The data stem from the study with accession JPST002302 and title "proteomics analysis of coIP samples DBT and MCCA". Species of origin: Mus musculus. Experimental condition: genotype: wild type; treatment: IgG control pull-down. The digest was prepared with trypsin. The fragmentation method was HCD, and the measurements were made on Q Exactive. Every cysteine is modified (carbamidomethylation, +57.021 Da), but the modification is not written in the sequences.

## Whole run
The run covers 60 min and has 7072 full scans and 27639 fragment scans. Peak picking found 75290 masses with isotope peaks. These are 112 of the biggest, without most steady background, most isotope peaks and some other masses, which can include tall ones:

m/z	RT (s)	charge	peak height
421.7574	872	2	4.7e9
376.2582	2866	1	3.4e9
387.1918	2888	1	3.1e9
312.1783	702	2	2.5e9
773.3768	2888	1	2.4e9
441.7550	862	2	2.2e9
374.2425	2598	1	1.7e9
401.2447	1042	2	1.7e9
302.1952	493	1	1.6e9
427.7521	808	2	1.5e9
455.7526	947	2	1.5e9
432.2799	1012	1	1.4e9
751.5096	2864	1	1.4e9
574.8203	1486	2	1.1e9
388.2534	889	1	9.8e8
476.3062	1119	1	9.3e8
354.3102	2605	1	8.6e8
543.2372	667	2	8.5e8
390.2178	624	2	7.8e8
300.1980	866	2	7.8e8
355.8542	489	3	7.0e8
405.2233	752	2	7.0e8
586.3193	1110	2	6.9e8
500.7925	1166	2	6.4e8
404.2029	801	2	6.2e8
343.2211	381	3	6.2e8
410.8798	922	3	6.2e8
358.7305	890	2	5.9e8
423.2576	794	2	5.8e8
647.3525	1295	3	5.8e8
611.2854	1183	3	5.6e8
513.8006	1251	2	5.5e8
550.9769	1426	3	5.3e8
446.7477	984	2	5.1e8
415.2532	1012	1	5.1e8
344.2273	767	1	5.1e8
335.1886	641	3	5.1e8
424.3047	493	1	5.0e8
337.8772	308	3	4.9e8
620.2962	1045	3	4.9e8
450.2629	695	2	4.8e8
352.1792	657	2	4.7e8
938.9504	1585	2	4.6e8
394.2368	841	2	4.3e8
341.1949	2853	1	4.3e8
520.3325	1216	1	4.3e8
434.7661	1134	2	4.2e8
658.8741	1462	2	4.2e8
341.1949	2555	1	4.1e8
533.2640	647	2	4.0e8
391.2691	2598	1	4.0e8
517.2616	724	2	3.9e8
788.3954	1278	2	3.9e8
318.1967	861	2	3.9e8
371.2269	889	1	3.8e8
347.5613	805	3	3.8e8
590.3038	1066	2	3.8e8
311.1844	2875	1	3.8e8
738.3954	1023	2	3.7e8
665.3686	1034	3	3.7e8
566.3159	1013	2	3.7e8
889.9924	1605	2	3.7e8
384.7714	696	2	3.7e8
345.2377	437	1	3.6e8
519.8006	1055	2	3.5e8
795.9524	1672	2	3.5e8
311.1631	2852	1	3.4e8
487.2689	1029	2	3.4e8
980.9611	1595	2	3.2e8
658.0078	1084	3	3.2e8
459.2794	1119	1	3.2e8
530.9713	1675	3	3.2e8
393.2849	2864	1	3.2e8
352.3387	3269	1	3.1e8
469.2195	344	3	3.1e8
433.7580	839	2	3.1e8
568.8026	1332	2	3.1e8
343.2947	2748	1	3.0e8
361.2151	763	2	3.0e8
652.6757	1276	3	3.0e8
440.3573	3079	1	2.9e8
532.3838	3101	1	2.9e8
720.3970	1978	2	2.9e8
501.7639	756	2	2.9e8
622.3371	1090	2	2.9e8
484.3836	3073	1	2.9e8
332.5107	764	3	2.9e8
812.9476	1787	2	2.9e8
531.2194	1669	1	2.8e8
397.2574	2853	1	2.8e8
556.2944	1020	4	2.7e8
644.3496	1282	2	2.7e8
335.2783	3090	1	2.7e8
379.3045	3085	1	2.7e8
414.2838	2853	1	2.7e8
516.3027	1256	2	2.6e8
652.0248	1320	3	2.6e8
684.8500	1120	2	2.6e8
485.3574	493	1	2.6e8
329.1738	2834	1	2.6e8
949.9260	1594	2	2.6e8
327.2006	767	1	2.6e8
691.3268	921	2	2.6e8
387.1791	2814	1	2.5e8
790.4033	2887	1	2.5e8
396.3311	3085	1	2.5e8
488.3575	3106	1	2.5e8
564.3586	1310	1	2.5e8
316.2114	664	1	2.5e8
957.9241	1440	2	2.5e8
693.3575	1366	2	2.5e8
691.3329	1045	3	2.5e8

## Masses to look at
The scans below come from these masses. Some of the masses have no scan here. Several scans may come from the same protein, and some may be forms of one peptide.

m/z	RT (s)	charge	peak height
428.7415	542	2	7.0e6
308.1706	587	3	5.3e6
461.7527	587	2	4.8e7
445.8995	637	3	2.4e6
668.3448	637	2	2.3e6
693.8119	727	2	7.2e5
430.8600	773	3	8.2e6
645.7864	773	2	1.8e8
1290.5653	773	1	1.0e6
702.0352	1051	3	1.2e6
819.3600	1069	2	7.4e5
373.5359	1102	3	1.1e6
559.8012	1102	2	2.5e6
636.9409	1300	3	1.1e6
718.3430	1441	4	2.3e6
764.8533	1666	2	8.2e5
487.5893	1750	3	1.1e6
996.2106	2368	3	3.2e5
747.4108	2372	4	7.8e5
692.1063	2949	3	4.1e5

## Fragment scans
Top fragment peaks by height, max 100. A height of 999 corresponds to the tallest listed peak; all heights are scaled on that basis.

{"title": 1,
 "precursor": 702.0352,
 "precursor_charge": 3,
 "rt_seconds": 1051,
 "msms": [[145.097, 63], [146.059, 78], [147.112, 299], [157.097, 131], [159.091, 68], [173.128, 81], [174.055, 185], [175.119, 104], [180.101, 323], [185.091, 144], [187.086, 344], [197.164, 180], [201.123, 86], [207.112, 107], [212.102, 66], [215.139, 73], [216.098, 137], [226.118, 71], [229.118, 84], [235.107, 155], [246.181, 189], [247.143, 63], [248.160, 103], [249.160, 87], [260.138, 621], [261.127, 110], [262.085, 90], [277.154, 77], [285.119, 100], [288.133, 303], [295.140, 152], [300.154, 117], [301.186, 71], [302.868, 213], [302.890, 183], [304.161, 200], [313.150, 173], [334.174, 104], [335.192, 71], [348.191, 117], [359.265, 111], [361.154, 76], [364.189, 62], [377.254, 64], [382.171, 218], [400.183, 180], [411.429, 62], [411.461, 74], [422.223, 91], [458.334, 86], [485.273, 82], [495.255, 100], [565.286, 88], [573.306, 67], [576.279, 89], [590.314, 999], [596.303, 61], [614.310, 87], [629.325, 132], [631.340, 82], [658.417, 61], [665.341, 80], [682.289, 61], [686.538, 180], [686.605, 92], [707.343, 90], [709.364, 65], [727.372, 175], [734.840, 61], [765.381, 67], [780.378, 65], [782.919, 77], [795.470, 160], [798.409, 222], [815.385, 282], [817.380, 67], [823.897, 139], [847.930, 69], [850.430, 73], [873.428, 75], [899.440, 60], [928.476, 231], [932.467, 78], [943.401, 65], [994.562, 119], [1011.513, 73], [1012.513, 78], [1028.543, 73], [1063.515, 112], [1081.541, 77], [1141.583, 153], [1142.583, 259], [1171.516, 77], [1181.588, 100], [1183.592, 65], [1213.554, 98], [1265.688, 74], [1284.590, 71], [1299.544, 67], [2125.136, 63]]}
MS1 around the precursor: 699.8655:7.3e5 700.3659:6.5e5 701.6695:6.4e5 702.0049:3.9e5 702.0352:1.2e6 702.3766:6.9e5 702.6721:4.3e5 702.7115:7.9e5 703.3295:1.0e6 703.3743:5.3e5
Explained peaks: y1 at 147.112, y2 at 246.181, y3 at 359.265, y4 at 458.334, y6 at 658.417, y7 at 795.470, y9 at 994.562, y10 at 1141.583, y12^2 at 665.341, y14^2 at 765.381, y16^2 at 850.430, b11 at 1181.588, b15^2 at 823.897, b16^2 at 873.428, y12-CH4SO at 1265.688, b15-NH3^2 at 815.385, a3 at 377.254
Suggested sequence: KIYAVEASTM(+15.99)AQHAEVLVK (good)

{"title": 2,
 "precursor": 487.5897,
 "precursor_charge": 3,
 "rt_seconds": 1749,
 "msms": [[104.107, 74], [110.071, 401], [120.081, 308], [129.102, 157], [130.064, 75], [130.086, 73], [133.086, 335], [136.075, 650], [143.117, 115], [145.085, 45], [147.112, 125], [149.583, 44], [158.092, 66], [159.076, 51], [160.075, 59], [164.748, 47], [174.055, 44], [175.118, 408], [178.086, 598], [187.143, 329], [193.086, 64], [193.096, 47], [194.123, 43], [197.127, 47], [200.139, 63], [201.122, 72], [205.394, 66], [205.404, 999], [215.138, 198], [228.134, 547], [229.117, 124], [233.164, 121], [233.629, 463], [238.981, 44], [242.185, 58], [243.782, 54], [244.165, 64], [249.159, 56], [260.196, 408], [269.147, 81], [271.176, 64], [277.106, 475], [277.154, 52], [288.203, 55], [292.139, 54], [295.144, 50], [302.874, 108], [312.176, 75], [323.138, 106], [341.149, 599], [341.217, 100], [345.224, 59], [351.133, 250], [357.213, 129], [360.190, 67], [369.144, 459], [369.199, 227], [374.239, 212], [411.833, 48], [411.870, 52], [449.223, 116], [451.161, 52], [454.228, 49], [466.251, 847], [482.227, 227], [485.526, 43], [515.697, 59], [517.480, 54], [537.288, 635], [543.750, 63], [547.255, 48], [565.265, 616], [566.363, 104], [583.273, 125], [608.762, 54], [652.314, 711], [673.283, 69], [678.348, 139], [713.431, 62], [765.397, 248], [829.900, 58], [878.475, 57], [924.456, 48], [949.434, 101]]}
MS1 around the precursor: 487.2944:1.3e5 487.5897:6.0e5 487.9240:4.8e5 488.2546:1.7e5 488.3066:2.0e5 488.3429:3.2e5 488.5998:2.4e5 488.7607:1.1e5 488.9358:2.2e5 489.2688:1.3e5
Explained peaks: y1 at 175.118, y2 at 312.176, y3 at 369.199, y4 at 466.251, y4^2 at 233.629, y5 at 537.288, y5^2 at 269.147, y6 at 652.314, y7 at 765.397, y8 at 878.475, b2 at 369.144, b3 at 482.227, b4 at 583.273, y1-NH3 at 158.092, y4-NH3 at 449.223, b2-H2O at 351.133, b4-H2O at 565.265, b5-H2O at 678.348, a1 at 178.086, a2 at 341.149, a3 at 454.228, internal-IT-CO at 187.143, internal-IT-H2O at 197.127, internal-ID-CO at 201.122, internal-IT at 215.138, internal-ID at 229.117, internal-YI-CO at 249.159, internal-YI at 277.154, internal-PGH at 292.139, imm(H) at 110.071, imm(Y) at 136.075
Suggested sequence: (+42.01)-YYITIIDAPGHR (good)

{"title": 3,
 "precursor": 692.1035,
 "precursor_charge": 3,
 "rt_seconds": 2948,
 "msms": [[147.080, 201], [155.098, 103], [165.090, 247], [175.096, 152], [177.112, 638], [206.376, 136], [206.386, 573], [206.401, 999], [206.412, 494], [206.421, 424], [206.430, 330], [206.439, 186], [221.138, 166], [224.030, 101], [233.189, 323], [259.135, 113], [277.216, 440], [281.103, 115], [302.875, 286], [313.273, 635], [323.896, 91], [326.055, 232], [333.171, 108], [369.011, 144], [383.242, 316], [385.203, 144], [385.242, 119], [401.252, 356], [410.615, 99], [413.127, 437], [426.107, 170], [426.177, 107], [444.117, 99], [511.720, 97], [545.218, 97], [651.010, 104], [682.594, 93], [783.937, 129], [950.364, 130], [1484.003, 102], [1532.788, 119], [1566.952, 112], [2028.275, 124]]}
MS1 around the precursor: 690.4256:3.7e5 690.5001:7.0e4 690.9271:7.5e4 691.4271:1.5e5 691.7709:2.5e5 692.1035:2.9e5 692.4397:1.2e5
Explained peaks: none
Suggested sequence: no confident match

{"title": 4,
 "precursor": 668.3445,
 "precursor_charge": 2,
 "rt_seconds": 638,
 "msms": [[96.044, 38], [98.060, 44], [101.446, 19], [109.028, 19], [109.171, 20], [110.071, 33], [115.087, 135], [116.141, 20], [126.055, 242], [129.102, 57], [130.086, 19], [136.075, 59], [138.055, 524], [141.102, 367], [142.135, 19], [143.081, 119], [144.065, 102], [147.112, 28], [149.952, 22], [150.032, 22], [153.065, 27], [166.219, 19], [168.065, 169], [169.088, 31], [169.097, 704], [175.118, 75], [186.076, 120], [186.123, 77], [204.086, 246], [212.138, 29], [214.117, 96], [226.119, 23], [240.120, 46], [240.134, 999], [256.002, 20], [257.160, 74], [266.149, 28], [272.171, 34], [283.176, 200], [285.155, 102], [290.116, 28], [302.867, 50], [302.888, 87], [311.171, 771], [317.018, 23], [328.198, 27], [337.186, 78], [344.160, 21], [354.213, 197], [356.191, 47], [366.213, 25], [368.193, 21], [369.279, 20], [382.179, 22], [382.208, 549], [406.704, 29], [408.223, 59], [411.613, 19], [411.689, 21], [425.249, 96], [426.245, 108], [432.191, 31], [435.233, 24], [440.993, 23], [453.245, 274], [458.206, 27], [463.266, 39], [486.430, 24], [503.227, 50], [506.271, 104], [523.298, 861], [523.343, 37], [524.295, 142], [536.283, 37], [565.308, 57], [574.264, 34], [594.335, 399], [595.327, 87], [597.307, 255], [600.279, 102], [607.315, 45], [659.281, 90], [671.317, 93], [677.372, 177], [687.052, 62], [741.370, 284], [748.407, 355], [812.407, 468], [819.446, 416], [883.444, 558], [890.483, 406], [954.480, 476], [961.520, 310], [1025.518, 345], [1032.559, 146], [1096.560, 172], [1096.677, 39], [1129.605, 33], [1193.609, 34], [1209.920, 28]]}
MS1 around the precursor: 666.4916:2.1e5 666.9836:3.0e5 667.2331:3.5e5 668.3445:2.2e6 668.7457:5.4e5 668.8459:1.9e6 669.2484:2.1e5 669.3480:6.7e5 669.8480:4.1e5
Explained peaks: y1 at 175.118, y2 at 272.171, y4 at 426.245, y5 at 523.298, y6 at 594.335, y7 at 741.370, y8 at 812.407, y8^2 at 406.704, y9 at 883.444, y10 at 954.480, y11 at 1025.518, y12 at 1096.560, y13 at 1193.609, y13^2 at 597.307, b2 at 143.081, b3 at 240.134, b4 at 311.171, b5 at 382.208, b6 at 453.245, y7-CH4SO at 677.372, y8-CH4SO at 748.407, y9-CH4SO at 819.446, y10-CH4SO at 890.483, y11-CH4SO at 961.520, y12-CH4SO at 1032.559, y13-CH4SO at 1129.605, y13-CH4SO^2 at 565.308, b6-H2O at 435.233, b7-H2O at 506.271, a2 at 115.087, a3 at 212.138, a4 at 283.176, a5 at 354.213, a6 at 425.249, internal-AP-CO at 141.102, internal-AP at 169.097, internal-AAA at 214.117, internal-APP at 266.149, internal-AAAA at 285.155, internal-AAM(+15.99) at 290.116
Suggested sequence: AAPAAAAAM(+15.99)APPGPR (firm)

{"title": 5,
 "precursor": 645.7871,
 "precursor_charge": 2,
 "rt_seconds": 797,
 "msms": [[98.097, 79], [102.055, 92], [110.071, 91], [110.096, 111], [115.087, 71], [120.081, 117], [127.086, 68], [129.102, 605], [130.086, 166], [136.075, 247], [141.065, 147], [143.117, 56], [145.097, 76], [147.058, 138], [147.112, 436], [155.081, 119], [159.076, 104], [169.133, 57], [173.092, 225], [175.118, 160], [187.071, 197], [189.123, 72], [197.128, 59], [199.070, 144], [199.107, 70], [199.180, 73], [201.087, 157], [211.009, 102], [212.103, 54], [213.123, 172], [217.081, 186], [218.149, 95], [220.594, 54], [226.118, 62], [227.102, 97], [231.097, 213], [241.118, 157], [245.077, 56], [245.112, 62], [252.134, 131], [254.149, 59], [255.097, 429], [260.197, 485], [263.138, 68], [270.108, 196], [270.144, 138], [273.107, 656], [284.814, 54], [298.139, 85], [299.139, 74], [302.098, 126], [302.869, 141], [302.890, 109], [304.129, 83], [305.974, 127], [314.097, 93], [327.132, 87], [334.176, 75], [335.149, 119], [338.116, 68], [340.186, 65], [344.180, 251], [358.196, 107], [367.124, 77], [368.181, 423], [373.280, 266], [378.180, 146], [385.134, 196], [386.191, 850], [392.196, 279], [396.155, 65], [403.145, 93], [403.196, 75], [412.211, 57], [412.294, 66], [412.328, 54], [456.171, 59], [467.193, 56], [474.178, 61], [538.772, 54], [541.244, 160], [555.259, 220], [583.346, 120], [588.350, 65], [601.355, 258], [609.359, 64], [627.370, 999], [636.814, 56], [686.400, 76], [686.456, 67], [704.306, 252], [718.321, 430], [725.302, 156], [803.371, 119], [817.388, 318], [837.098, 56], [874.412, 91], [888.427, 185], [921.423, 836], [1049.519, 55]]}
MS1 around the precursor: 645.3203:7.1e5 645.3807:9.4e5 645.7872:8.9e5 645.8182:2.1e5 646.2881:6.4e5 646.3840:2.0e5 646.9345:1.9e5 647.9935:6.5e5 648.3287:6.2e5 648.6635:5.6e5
Explained peaks: y1 at 147.112, y2 at 218.149, y3 at 378.180, y4 at 541.244, y5 at 704.306, y6 at 817.388, y7 at 888.427, b2 at 187.071, b3 at 302.098, b4 at 403.145, b5 at 474.178, y1-H2O at 129.102, y1-NH3 at 130.086, b4-H2O at 385.134, b5-H2O at 456.171, a2 at 159.076, imm(Y) at 136.075
Suggested sequence: ADDTAIYYCAK (firm)

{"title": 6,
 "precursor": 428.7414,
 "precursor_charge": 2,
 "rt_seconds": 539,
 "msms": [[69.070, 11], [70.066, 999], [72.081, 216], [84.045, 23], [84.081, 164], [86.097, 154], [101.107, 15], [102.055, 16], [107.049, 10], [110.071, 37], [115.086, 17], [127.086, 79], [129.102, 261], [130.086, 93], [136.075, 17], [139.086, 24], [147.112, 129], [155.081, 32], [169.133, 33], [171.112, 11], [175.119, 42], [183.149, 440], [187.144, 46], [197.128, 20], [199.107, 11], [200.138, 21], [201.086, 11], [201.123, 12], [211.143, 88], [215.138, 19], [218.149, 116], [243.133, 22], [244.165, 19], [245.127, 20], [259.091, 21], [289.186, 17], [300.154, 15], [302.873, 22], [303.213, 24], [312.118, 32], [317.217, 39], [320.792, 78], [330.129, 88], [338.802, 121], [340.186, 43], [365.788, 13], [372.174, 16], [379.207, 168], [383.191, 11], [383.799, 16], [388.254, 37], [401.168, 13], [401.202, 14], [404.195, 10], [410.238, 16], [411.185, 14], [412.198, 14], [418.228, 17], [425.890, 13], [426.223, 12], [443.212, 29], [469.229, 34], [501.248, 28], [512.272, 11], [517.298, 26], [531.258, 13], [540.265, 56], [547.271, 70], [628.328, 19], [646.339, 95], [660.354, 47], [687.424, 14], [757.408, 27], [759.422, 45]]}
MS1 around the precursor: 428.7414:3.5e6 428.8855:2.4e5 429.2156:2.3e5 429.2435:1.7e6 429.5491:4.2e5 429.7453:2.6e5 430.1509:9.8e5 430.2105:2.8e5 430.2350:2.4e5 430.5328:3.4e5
Explained peaks: y1 at 147.112, y2 at 218.149, y3 at 289.186, y4 at 418.228, y5 at 547.271, y6 at 660.354, y7 at 757.408, y7^2 at 379.207, b2 at 197.128, y1-H2O at 129.102, y1-NH3 at 130.086, y2-H2O at 200.138, y2-NH3 at 201.123, y4-NH3 at 401.202, a2 at 169.133, internal-PI-CO at 183.149, internal-EA at 201.086, internal-PI at 211.143, internal-IE-CO at 215.138, internal-IE at 243.133, internal-EE at 259.091, internal-EEA-H2O at 312.118, internal-EEA at 330.129, internal-PIE at 340.186, internal-IEE at 372.174, internal-EEAA at 401.168, internal-IEEA at 443.212, internal-PIEE at 469.229, internal-PIEEA at 540.265, imm(P) at 70.066, imm(V) at 72.081, imm(E-H2O) at 84.045, imm(K-NH3) at 84.081, imm(L/I) at 86.097, imm(K) at 101.107, imm(E) at 102.055
Suggested sequence: VPIEEAAK (firm)

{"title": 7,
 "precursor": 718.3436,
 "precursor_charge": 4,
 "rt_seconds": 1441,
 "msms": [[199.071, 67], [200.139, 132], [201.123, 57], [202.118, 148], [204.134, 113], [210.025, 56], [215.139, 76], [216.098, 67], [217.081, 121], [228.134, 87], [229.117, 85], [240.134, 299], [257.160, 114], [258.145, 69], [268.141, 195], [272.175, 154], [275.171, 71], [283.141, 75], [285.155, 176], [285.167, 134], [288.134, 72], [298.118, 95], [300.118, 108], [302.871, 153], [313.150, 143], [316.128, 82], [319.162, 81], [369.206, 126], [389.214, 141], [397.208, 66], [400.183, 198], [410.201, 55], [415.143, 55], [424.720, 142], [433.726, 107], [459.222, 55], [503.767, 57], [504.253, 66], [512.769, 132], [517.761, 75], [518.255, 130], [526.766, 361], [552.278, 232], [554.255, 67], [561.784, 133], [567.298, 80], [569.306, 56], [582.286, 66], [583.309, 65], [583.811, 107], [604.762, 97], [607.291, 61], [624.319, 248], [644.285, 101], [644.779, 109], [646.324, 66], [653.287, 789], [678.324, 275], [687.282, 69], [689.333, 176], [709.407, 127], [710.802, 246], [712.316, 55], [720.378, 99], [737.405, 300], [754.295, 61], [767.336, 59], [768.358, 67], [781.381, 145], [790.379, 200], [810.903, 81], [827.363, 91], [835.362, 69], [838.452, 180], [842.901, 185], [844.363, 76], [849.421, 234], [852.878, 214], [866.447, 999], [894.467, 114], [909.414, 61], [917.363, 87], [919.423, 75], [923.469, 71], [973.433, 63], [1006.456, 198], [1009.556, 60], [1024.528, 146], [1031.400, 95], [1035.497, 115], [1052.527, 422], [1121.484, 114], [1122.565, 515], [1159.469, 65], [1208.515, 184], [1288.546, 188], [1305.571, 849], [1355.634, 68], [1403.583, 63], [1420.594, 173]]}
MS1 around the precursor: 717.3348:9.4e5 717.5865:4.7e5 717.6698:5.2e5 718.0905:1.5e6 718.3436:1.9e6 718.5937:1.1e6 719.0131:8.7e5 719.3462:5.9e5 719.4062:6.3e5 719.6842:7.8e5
Explained peaks: y2 at 275.171, y3 at 389.214, y4 at 552.278, b2 at 285.167, b5 at 567.298, b6 at 624.319, b7 at 737.405, b7^2 at 369.206, b8 at 866.447, b8^2 at 433.726, b9 at 1052.527, b9^2 at 526.766, b10^2 at 583.309, y2-H2O at 257.160, y2-NH3 at 258.145, b2-NH3 at 268.141, b6-NH3 at 607.291, b7-NH3 at 720.378, b8-NH3 at 849.421, b8-H2O^2 at 424.720, b9-NH3 at 1035.497, b9-H2O^2 at 517.761, b9-NH3^2 at 518.255, a7 at 709.407, a8 at 838.452, a9 at 1024.528, internal-PGQ at 283.141, internal-PGQGLE at 582.286
Suggested sequence: QRPGQGLEWIGYINPSSGYTNYNQK (good)

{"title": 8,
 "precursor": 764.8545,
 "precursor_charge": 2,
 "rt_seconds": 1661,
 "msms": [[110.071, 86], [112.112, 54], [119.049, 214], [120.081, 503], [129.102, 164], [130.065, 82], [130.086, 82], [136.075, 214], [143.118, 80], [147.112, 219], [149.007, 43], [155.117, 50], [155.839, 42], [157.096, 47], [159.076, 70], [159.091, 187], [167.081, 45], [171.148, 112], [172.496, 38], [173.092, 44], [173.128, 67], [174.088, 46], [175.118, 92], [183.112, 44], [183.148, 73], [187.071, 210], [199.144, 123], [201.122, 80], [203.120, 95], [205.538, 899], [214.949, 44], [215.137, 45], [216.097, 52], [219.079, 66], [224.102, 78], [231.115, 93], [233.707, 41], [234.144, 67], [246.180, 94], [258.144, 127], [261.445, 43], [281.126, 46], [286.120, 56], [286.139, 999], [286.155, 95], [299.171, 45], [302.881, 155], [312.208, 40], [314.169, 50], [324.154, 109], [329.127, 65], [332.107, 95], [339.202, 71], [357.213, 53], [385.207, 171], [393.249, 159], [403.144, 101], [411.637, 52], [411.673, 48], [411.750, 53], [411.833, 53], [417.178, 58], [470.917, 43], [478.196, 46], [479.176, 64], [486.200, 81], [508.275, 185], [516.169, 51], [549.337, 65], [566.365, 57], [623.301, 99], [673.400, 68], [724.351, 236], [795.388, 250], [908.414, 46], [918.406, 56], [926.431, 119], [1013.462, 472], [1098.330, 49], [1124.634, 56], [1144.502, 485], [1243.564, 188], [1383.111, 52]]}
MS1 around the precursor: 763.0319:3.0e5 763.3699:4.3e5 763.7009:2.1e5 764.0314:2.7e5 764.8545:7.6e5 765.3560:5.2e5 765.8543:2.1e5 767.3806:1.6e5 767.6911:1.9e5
Explained peaks: y1 at 147.112, y2 at 246.180, y3 at 393.249, y4 at 508.275, y5 at 623.301, y6 at 724.351, y7 at 795.388, y8 at 926.431, y9 at 1013.462, y10 at 1144.502, y11 at 1243.564, b2 at 187.071, b3 at 286.139, b4 at 385.207, y1-H2O at 129.102, y1-NH3 at 130.086, y8-H2O at 908.414, a2 at 159.076, a3 at 258.144, a4 at 357.213, internal-VV-CO at 171.148, internal-AT at 173.092, internal-VV at 199.144, internal-VM-CO at 203.120, internal-MS at 219.079, internal-VM at 231.115, internal-DVV at 314.169, internal-TDD at 332.107, internal-ATDD at 403.144, internal-TDDF at 479.176, imm(F) at 120.081
Suggested sequence: ADVVMSMATDDFVK (firm)

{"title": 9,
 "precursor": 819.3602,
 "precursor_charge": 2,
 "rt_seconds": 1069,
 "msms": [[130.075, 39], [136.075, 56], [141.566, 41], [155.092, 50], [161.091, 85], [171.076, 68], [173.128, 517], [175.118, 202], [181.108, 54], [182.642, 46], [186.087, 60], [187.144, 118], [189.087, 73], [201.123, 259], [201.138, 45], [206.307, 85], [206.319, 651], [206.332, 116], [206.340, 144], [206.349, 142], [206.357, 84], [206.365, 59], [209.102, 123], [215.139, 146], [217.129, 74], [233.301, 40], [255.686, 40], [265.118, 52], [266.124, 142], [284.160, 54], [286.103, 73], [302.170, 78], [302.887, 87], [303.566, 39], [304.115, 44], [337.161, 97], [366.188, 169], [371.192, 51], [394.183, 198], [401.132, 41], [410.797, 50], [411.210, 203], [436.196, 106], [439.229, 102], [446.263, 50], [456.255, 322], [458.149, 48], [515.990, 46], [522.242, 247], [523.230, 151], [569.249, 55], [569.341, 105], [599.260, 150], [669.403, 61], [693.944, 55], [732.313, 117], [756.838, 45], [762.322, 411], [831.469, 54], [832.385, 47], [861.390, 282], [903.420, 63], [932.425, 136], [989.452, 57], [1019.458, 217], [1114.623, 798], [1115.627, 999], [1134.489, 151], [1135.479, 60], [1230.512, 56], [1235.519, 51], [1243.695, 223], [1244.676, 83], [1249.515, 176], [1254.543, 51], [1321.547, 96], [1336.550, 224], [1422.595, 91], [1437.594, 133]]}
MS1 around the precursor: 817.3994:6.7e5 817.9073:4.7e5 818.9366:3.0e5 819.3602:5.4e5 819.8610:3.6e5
Explained peaks: y1 at 175.118, y3 at 436.196, y4 at 599.260, y5 at 762.322, y6 at 861.390, y7 at 932.425, y8 at 1019.458, y9 at 1134.489, y10 at 1249.515, y11 at 1336.550, y12 at 1437.594, b2 at 201.123, b3 at 302.170, b3-H2O at 284.160, b4-H2O at 371.192, a2 at 173.128, internal-TSD-H2O at 286.103, internal-TSD at 304.115, imm(Y) at 136.075
Suggested sequence: SLTSDDSAVYYCTR (fair)

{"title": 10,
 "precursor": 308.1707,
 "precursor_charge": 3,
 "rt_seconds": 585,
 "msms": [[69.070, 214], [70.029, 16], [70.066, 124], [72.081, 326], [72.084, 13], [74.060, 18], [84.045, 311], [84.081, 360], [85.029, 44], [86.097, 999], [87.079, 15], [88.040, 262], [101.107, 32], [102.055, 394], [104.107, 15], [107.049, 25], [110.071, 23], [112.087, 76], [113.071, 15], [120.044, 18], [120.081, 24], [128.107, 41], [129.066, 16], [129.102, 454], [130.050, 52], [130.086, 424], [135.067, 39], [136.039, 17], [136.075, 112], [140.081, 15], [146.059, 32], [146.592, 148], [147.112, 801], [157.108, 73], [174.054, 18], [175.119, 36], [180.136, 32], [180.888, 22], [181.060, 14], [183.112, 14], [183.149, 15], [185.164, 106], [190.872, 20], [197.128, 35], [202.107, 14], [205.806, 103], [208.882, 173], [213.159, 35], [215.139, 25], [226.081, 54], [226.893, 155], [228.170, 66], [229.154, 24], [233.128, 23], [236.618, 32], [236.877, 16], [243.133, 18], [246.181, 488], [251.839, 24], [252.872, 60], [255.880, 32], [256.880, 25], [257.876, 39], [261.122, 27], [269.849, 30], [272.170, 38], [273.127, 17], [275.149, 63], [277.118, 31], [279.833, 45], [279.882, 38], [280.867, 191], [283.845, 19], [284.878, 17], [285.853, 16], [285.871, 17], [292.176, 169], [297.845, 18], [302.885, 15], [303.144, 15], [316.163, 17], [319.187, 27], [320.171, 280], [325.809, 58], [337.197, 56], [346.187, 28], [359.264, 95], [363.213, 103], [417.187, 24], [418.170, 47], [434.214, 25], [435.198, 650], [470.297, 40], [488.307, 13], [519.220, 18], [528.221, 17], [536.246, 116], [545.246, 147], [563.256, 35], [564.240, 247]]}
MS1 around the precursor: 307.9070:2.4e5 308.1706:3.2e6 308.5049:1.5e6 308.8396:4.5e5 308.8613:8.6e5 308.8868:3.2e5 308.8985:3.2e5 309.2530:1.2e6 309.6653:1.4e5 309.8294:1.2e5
Explained peaks: y1 at 147.112, y1^2 at 74.060, y2 at 246.181, y3 at 359.264, y3^2 at 180.136, y4 at 488.307, b2 at 320.171, b3 at 435.198, b4 at 564.240, y1-H2O at 129.102, y1-NH3 at 130.086, y2-H2O at 228.170, y2-NH3 at 229.154, y4-H2O at 470.297, b2-NH3 at 303.144, b3-H2O at 417.187, b3-NH3 at 418.170, a2 at 292.176, a4 at 536.246, internal-IV-CO at 185.164, internal-IV at 213.159, internal-EI-CO at 215.139, internal-EI at 243.133, imm(V) at 72.081, imm(E-H2O) at 84.045, imm(K-NH3) at 84.081, imm(L/I) at 86.097, imm(D) at 88.040, imm(K) at 101.107, imm(E) at 102.055, imm(R-NH3) at 112.087, imm(Y) at 136.075
Suggested sequence: RYDEIVK (firm)

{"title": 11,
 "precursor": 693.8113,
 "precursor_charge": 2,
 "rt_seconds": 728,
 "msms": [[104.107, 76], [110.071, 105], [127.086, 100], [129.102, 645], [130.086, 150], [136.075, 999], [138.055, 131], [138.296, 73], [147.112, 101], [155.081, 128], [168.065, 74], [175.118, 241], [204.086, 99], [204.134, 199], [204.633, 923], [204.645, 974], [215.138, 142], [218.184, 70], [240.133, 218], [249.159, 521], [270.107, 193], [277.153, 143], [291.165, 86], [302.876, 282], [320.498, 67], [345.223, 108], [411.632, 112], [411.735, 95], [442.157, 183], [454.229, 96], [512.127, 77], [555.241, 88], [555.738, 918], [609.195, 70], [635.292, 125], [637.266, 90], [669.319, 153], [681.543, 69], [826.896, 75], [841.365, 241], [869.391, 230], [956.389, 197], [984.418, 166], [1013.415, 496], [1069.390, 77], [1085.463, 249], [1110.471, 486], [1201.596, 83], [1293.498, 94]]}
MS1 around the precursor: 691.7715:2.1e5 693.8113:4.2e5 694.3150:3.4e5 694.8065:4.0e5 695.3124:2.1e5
Explained peaks: y1 at 147.112, y2 at 204.134, y3 at 291.165, y4 at 454.229, y6 at 669.319, y8 at 841.365, y9 at 956.389, y10 at 1013.415, y11 at 1110.471, y11^2 at 555.738, y12^2 at 637.266, b2 at 277.153, y1-H2O at 129.102, y1-NH3 at 130.086, a2 at 249.159, internal-PG-CO at 127.086, internal-PG at 155.081, internal-PGD at 270.107, internal-PGDGD at 442.157, imm(Y) at 136.075
Suggested sequence: IYPGDGDTNYSGK (firm)

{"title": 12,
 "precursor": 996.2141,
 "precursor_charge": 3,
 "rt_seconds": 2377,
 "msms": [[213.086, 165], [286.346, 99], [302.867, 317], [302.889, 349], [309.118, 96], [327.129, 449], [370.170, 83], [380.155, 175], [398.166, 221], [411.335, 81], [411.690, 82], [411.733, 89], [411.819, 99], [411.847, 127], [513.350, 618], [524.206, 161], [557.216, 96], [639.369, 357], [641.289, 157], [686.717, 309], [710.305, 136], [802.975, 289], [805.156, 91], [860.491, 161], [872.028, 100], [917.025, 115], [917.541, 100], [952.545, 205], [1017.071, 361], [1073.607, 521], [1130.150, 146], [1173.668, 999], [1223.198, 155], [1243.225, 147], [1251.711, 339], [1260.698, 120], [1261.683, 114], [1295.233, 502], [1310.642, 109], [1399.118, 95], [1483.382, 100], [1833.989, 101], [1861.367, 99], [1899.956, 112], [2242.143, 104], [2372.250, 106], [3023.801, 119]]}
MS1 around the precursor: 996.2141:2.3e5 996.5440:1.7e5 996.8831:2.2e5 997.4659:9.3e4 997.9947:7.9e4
Explained peaks: y4 at 513.350, y11^2 at 639.369, y14^2 at 802.975, y15^2 at 860.491, y16^2 at 917.025, y17^2 at 952.545, y18^2 at 1017.071, y19^2 at 1073.607, y20^2 at 1130.150, y21^2 at 1173.668, y22^2 at 1223.198, y23^2 at 1251.711, y24^2 at 1295.233, b2 at 213.086, b3 at 327.129, b4 at 398.166, b7 at 641.289, y11-NH3 at 1260.698, b3-H2O at 309.118, b4-H2O at 380.155, b6-H2O at 524.206, b8-H2O at 710.305, a4 at 370.170
Suggested sequence: (+26.02)-EGNASGVSLLEALDTILPPTRPTDKPLR (good)

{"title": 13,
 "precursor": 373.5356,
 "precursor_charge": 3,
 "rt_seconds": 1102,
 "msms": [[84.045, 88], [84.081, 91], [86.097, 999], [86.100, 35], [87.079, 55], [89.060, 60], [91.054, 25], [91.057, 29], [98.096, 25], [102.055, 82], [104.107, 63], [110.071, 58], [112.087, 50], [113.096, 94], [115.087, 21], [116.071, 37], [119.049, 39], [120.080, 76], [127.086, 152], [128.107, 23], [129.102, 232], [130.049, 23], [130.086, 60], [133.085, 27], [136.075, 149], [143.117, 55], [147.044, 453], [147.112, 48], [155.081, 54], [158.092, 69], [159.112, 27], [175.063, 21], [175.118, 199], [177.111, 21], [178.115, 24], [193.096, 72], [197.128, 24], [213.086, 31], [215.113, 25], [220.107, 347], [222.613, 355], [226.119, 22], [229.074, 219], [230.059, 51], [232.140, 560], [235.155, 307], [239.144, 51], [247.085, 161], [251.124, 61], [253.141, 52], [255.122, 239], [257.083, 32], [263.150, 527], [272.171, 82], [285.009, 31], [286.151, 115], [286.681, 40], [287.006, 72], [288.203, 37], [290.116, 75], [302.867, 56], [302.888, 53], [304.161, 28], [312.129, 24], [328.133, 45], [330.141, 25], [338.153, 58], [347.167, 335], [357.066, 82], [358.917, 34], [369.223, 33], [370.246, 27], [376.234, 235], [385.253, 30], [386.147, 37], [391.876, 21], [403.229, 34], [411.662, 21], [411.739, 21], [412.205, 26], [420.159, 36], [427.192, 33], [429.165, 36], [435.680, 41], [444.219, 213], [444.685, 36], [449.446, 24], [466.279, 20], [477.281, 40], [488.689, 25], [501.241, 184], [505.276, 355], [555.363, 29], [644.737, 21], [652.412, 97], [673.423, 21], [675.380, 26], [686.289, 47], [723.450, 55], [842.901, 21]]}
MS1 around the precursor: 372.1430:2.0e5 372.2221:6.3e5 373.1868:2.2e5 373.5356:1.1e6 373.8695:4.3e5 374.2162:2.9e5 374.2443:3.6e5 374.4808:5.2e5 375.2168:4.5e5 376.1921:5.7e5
Explained peaks: y1 at 175.118, y2 at 232.140, y3 at 347.167, y4 at 444.219, y4^2 at 222.613, y5 at 501.241, y5^2 at 251.124, b2 at 263.150, b3 at 376.234, b4 at 505.276, b4^2 at 253.141, b6 at 675.380, y1-NH3 at 158.092, y2-NH3 at 215.113, y3-NH3 at 330.141, y4-NH3 at 427.192, a1 at 98.096, a2 at 235.155, a4 at 477.281, internal-GP-CO at 127.086, internal-GP at 155.081, internal-PD at 213.086, imm(E-H2O) at 84.045, imm(L/I) at 86.097, imm(E) at 102.055, imm(H) at 110.071, imm(R-NH3) at 112.087
Suggested sequence: (+26.02)-VHIEIGPDGR (good)

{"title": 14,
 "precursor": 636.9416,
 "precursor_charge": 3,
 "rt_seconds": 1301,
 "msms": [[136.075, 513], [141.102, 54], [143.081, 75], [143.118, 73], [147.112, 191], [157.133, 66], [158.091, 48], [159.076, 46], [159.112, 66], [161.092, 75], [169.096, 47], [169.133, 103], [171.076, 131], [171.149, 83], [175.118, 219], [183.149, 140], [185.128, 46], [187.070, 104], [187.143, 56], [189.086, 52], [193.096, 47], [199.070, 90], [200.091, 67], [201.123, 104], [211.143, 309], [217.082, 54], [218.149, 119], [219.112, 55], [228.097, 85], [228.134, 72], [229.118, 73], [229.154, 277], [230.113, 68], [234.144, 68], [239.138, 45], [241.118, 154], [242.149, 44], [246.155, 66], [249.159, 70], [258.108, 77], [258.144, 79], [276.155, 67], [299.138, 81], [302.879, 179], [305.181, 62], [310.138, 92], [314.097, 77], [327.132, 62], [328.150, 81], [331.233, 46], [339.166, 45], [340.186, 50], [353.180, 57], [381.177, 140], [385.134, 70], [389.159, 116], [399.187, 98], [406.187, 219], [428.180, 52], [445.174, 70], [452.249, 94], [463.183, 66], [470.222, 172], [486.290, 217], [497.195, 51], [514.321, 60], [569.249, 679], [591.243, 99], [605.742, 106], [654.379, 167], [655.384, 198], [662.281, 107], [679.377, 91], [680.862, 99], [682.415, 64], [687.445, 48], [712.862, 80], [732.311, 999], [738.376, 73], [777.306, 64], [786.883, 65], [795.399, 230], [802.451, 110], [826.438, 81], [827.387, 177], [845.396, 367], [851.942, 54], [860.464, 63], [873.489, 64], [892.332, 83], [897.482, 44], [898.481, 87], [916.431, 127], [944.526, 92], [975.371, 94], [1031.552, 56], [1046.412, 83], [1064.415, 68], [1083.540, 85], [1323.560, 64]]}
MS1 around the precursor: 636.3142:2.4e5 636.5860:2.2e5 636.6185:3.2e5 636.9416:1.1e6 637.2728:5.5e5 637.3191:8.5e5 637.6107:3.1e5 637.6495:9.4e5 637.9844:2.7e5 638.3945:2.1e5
Explained peaks: y1 at 175.118, y2 at 246.155, y3 at 406.187, y4 at 569.249, y5 at 732.311, y6 at 845.396, y7 at 916.431, b4 at 463.183, b5 at 591.243, b6 at 662.281, b7 at 777.306, b8 at 892.332, b10 at 1064.415, y1-NH3 at 158.091, y3-NH3 at 389.159, b2-CH4SO at 199.070, b4-CH4SO at 399.187, b4-H2O at 445.174, b9-H2O at 975.371, b10-H2O at 1046.412, imm(Y) at 136.075
Suggested sequence: M(+15.99)N(+0.98)SLQADDTAIYYCAR (good)

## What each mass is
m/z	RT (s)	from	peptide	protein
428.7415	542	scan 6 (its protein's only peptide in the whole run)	VPIEEAAK	Trim21 (rests on one peptide)
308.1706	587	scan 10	RYDEIVK	Eef1a2
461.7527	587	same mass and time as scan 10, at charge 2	RYDEIVK	Eef1a2
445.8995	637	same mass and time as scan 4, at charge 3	AAPAAAAAM(+15.99)APPGPR	Dlat
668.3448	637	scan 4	AAPAAAAAM(+15.99)APPGPR	Dlat
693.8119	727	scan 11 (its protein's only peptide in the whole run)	IYPGDGDTNYSGK	VH-CH1 (rests on one peptide)
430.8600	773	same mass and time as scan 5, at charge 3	ADDTAIYYCAK	Ighv2-4
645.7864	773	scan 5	ADDTAIYYCAK	Ighv2-4
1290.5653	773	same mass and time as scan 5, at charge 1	ADDTAIYYCAK	Ighv2-4
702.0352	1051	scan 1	KIYAVEASTM(+15.99)AQHAEVLVK	Carm1
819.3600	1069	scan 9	SLTSDDSAVYYCTR (uncertain)	-
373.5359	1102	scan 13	(+26.02)-VHIEIGPDGR	Hnrnph1 (or a close relative)
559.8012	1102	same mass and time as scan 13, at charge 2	(+26.02)-VHIEIGPDGR	Hnrnph1 (or a close relative)
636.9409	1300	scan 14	M(+15.99)N(+0.98)SLQADDTAIYYCAR	a variant or close relative of Ighv2-4
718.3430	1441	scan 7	QRPGQGLEWIGYINPSSGYTNYNQK	Anti-dectin-1 15E2 heavy chain (A0A097PUH2)
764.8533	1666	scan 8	ADVVMSMATDDFVK	Hsdl2
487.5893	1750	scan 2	(+42.01)-YYITIIDAPGHR	Eef1a2
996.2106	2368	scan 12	(+26.02)-EGNASGVSLLEALDTILPPTRPTDKPLR	Eef1a2
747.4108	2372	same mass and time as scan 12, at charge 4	(+26.02)-EGNASGVSLLEALDTILPPTRPTDKPLR	Eef1a2
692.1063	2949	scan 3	not assigned	-

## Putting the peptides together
- Scans 2, 10 and 12: 3 peptides of Elongation factor 1-alpha 2 (Eef1a2, P62631). These scans cover residues 85-96, 166-172 and 220-247 of its 463 residues.
- Scans 5 and 14: 2 peptides of Immunoglobulin heavy variable 2-4 (Ighv2-4, P01821) or of its close relatives.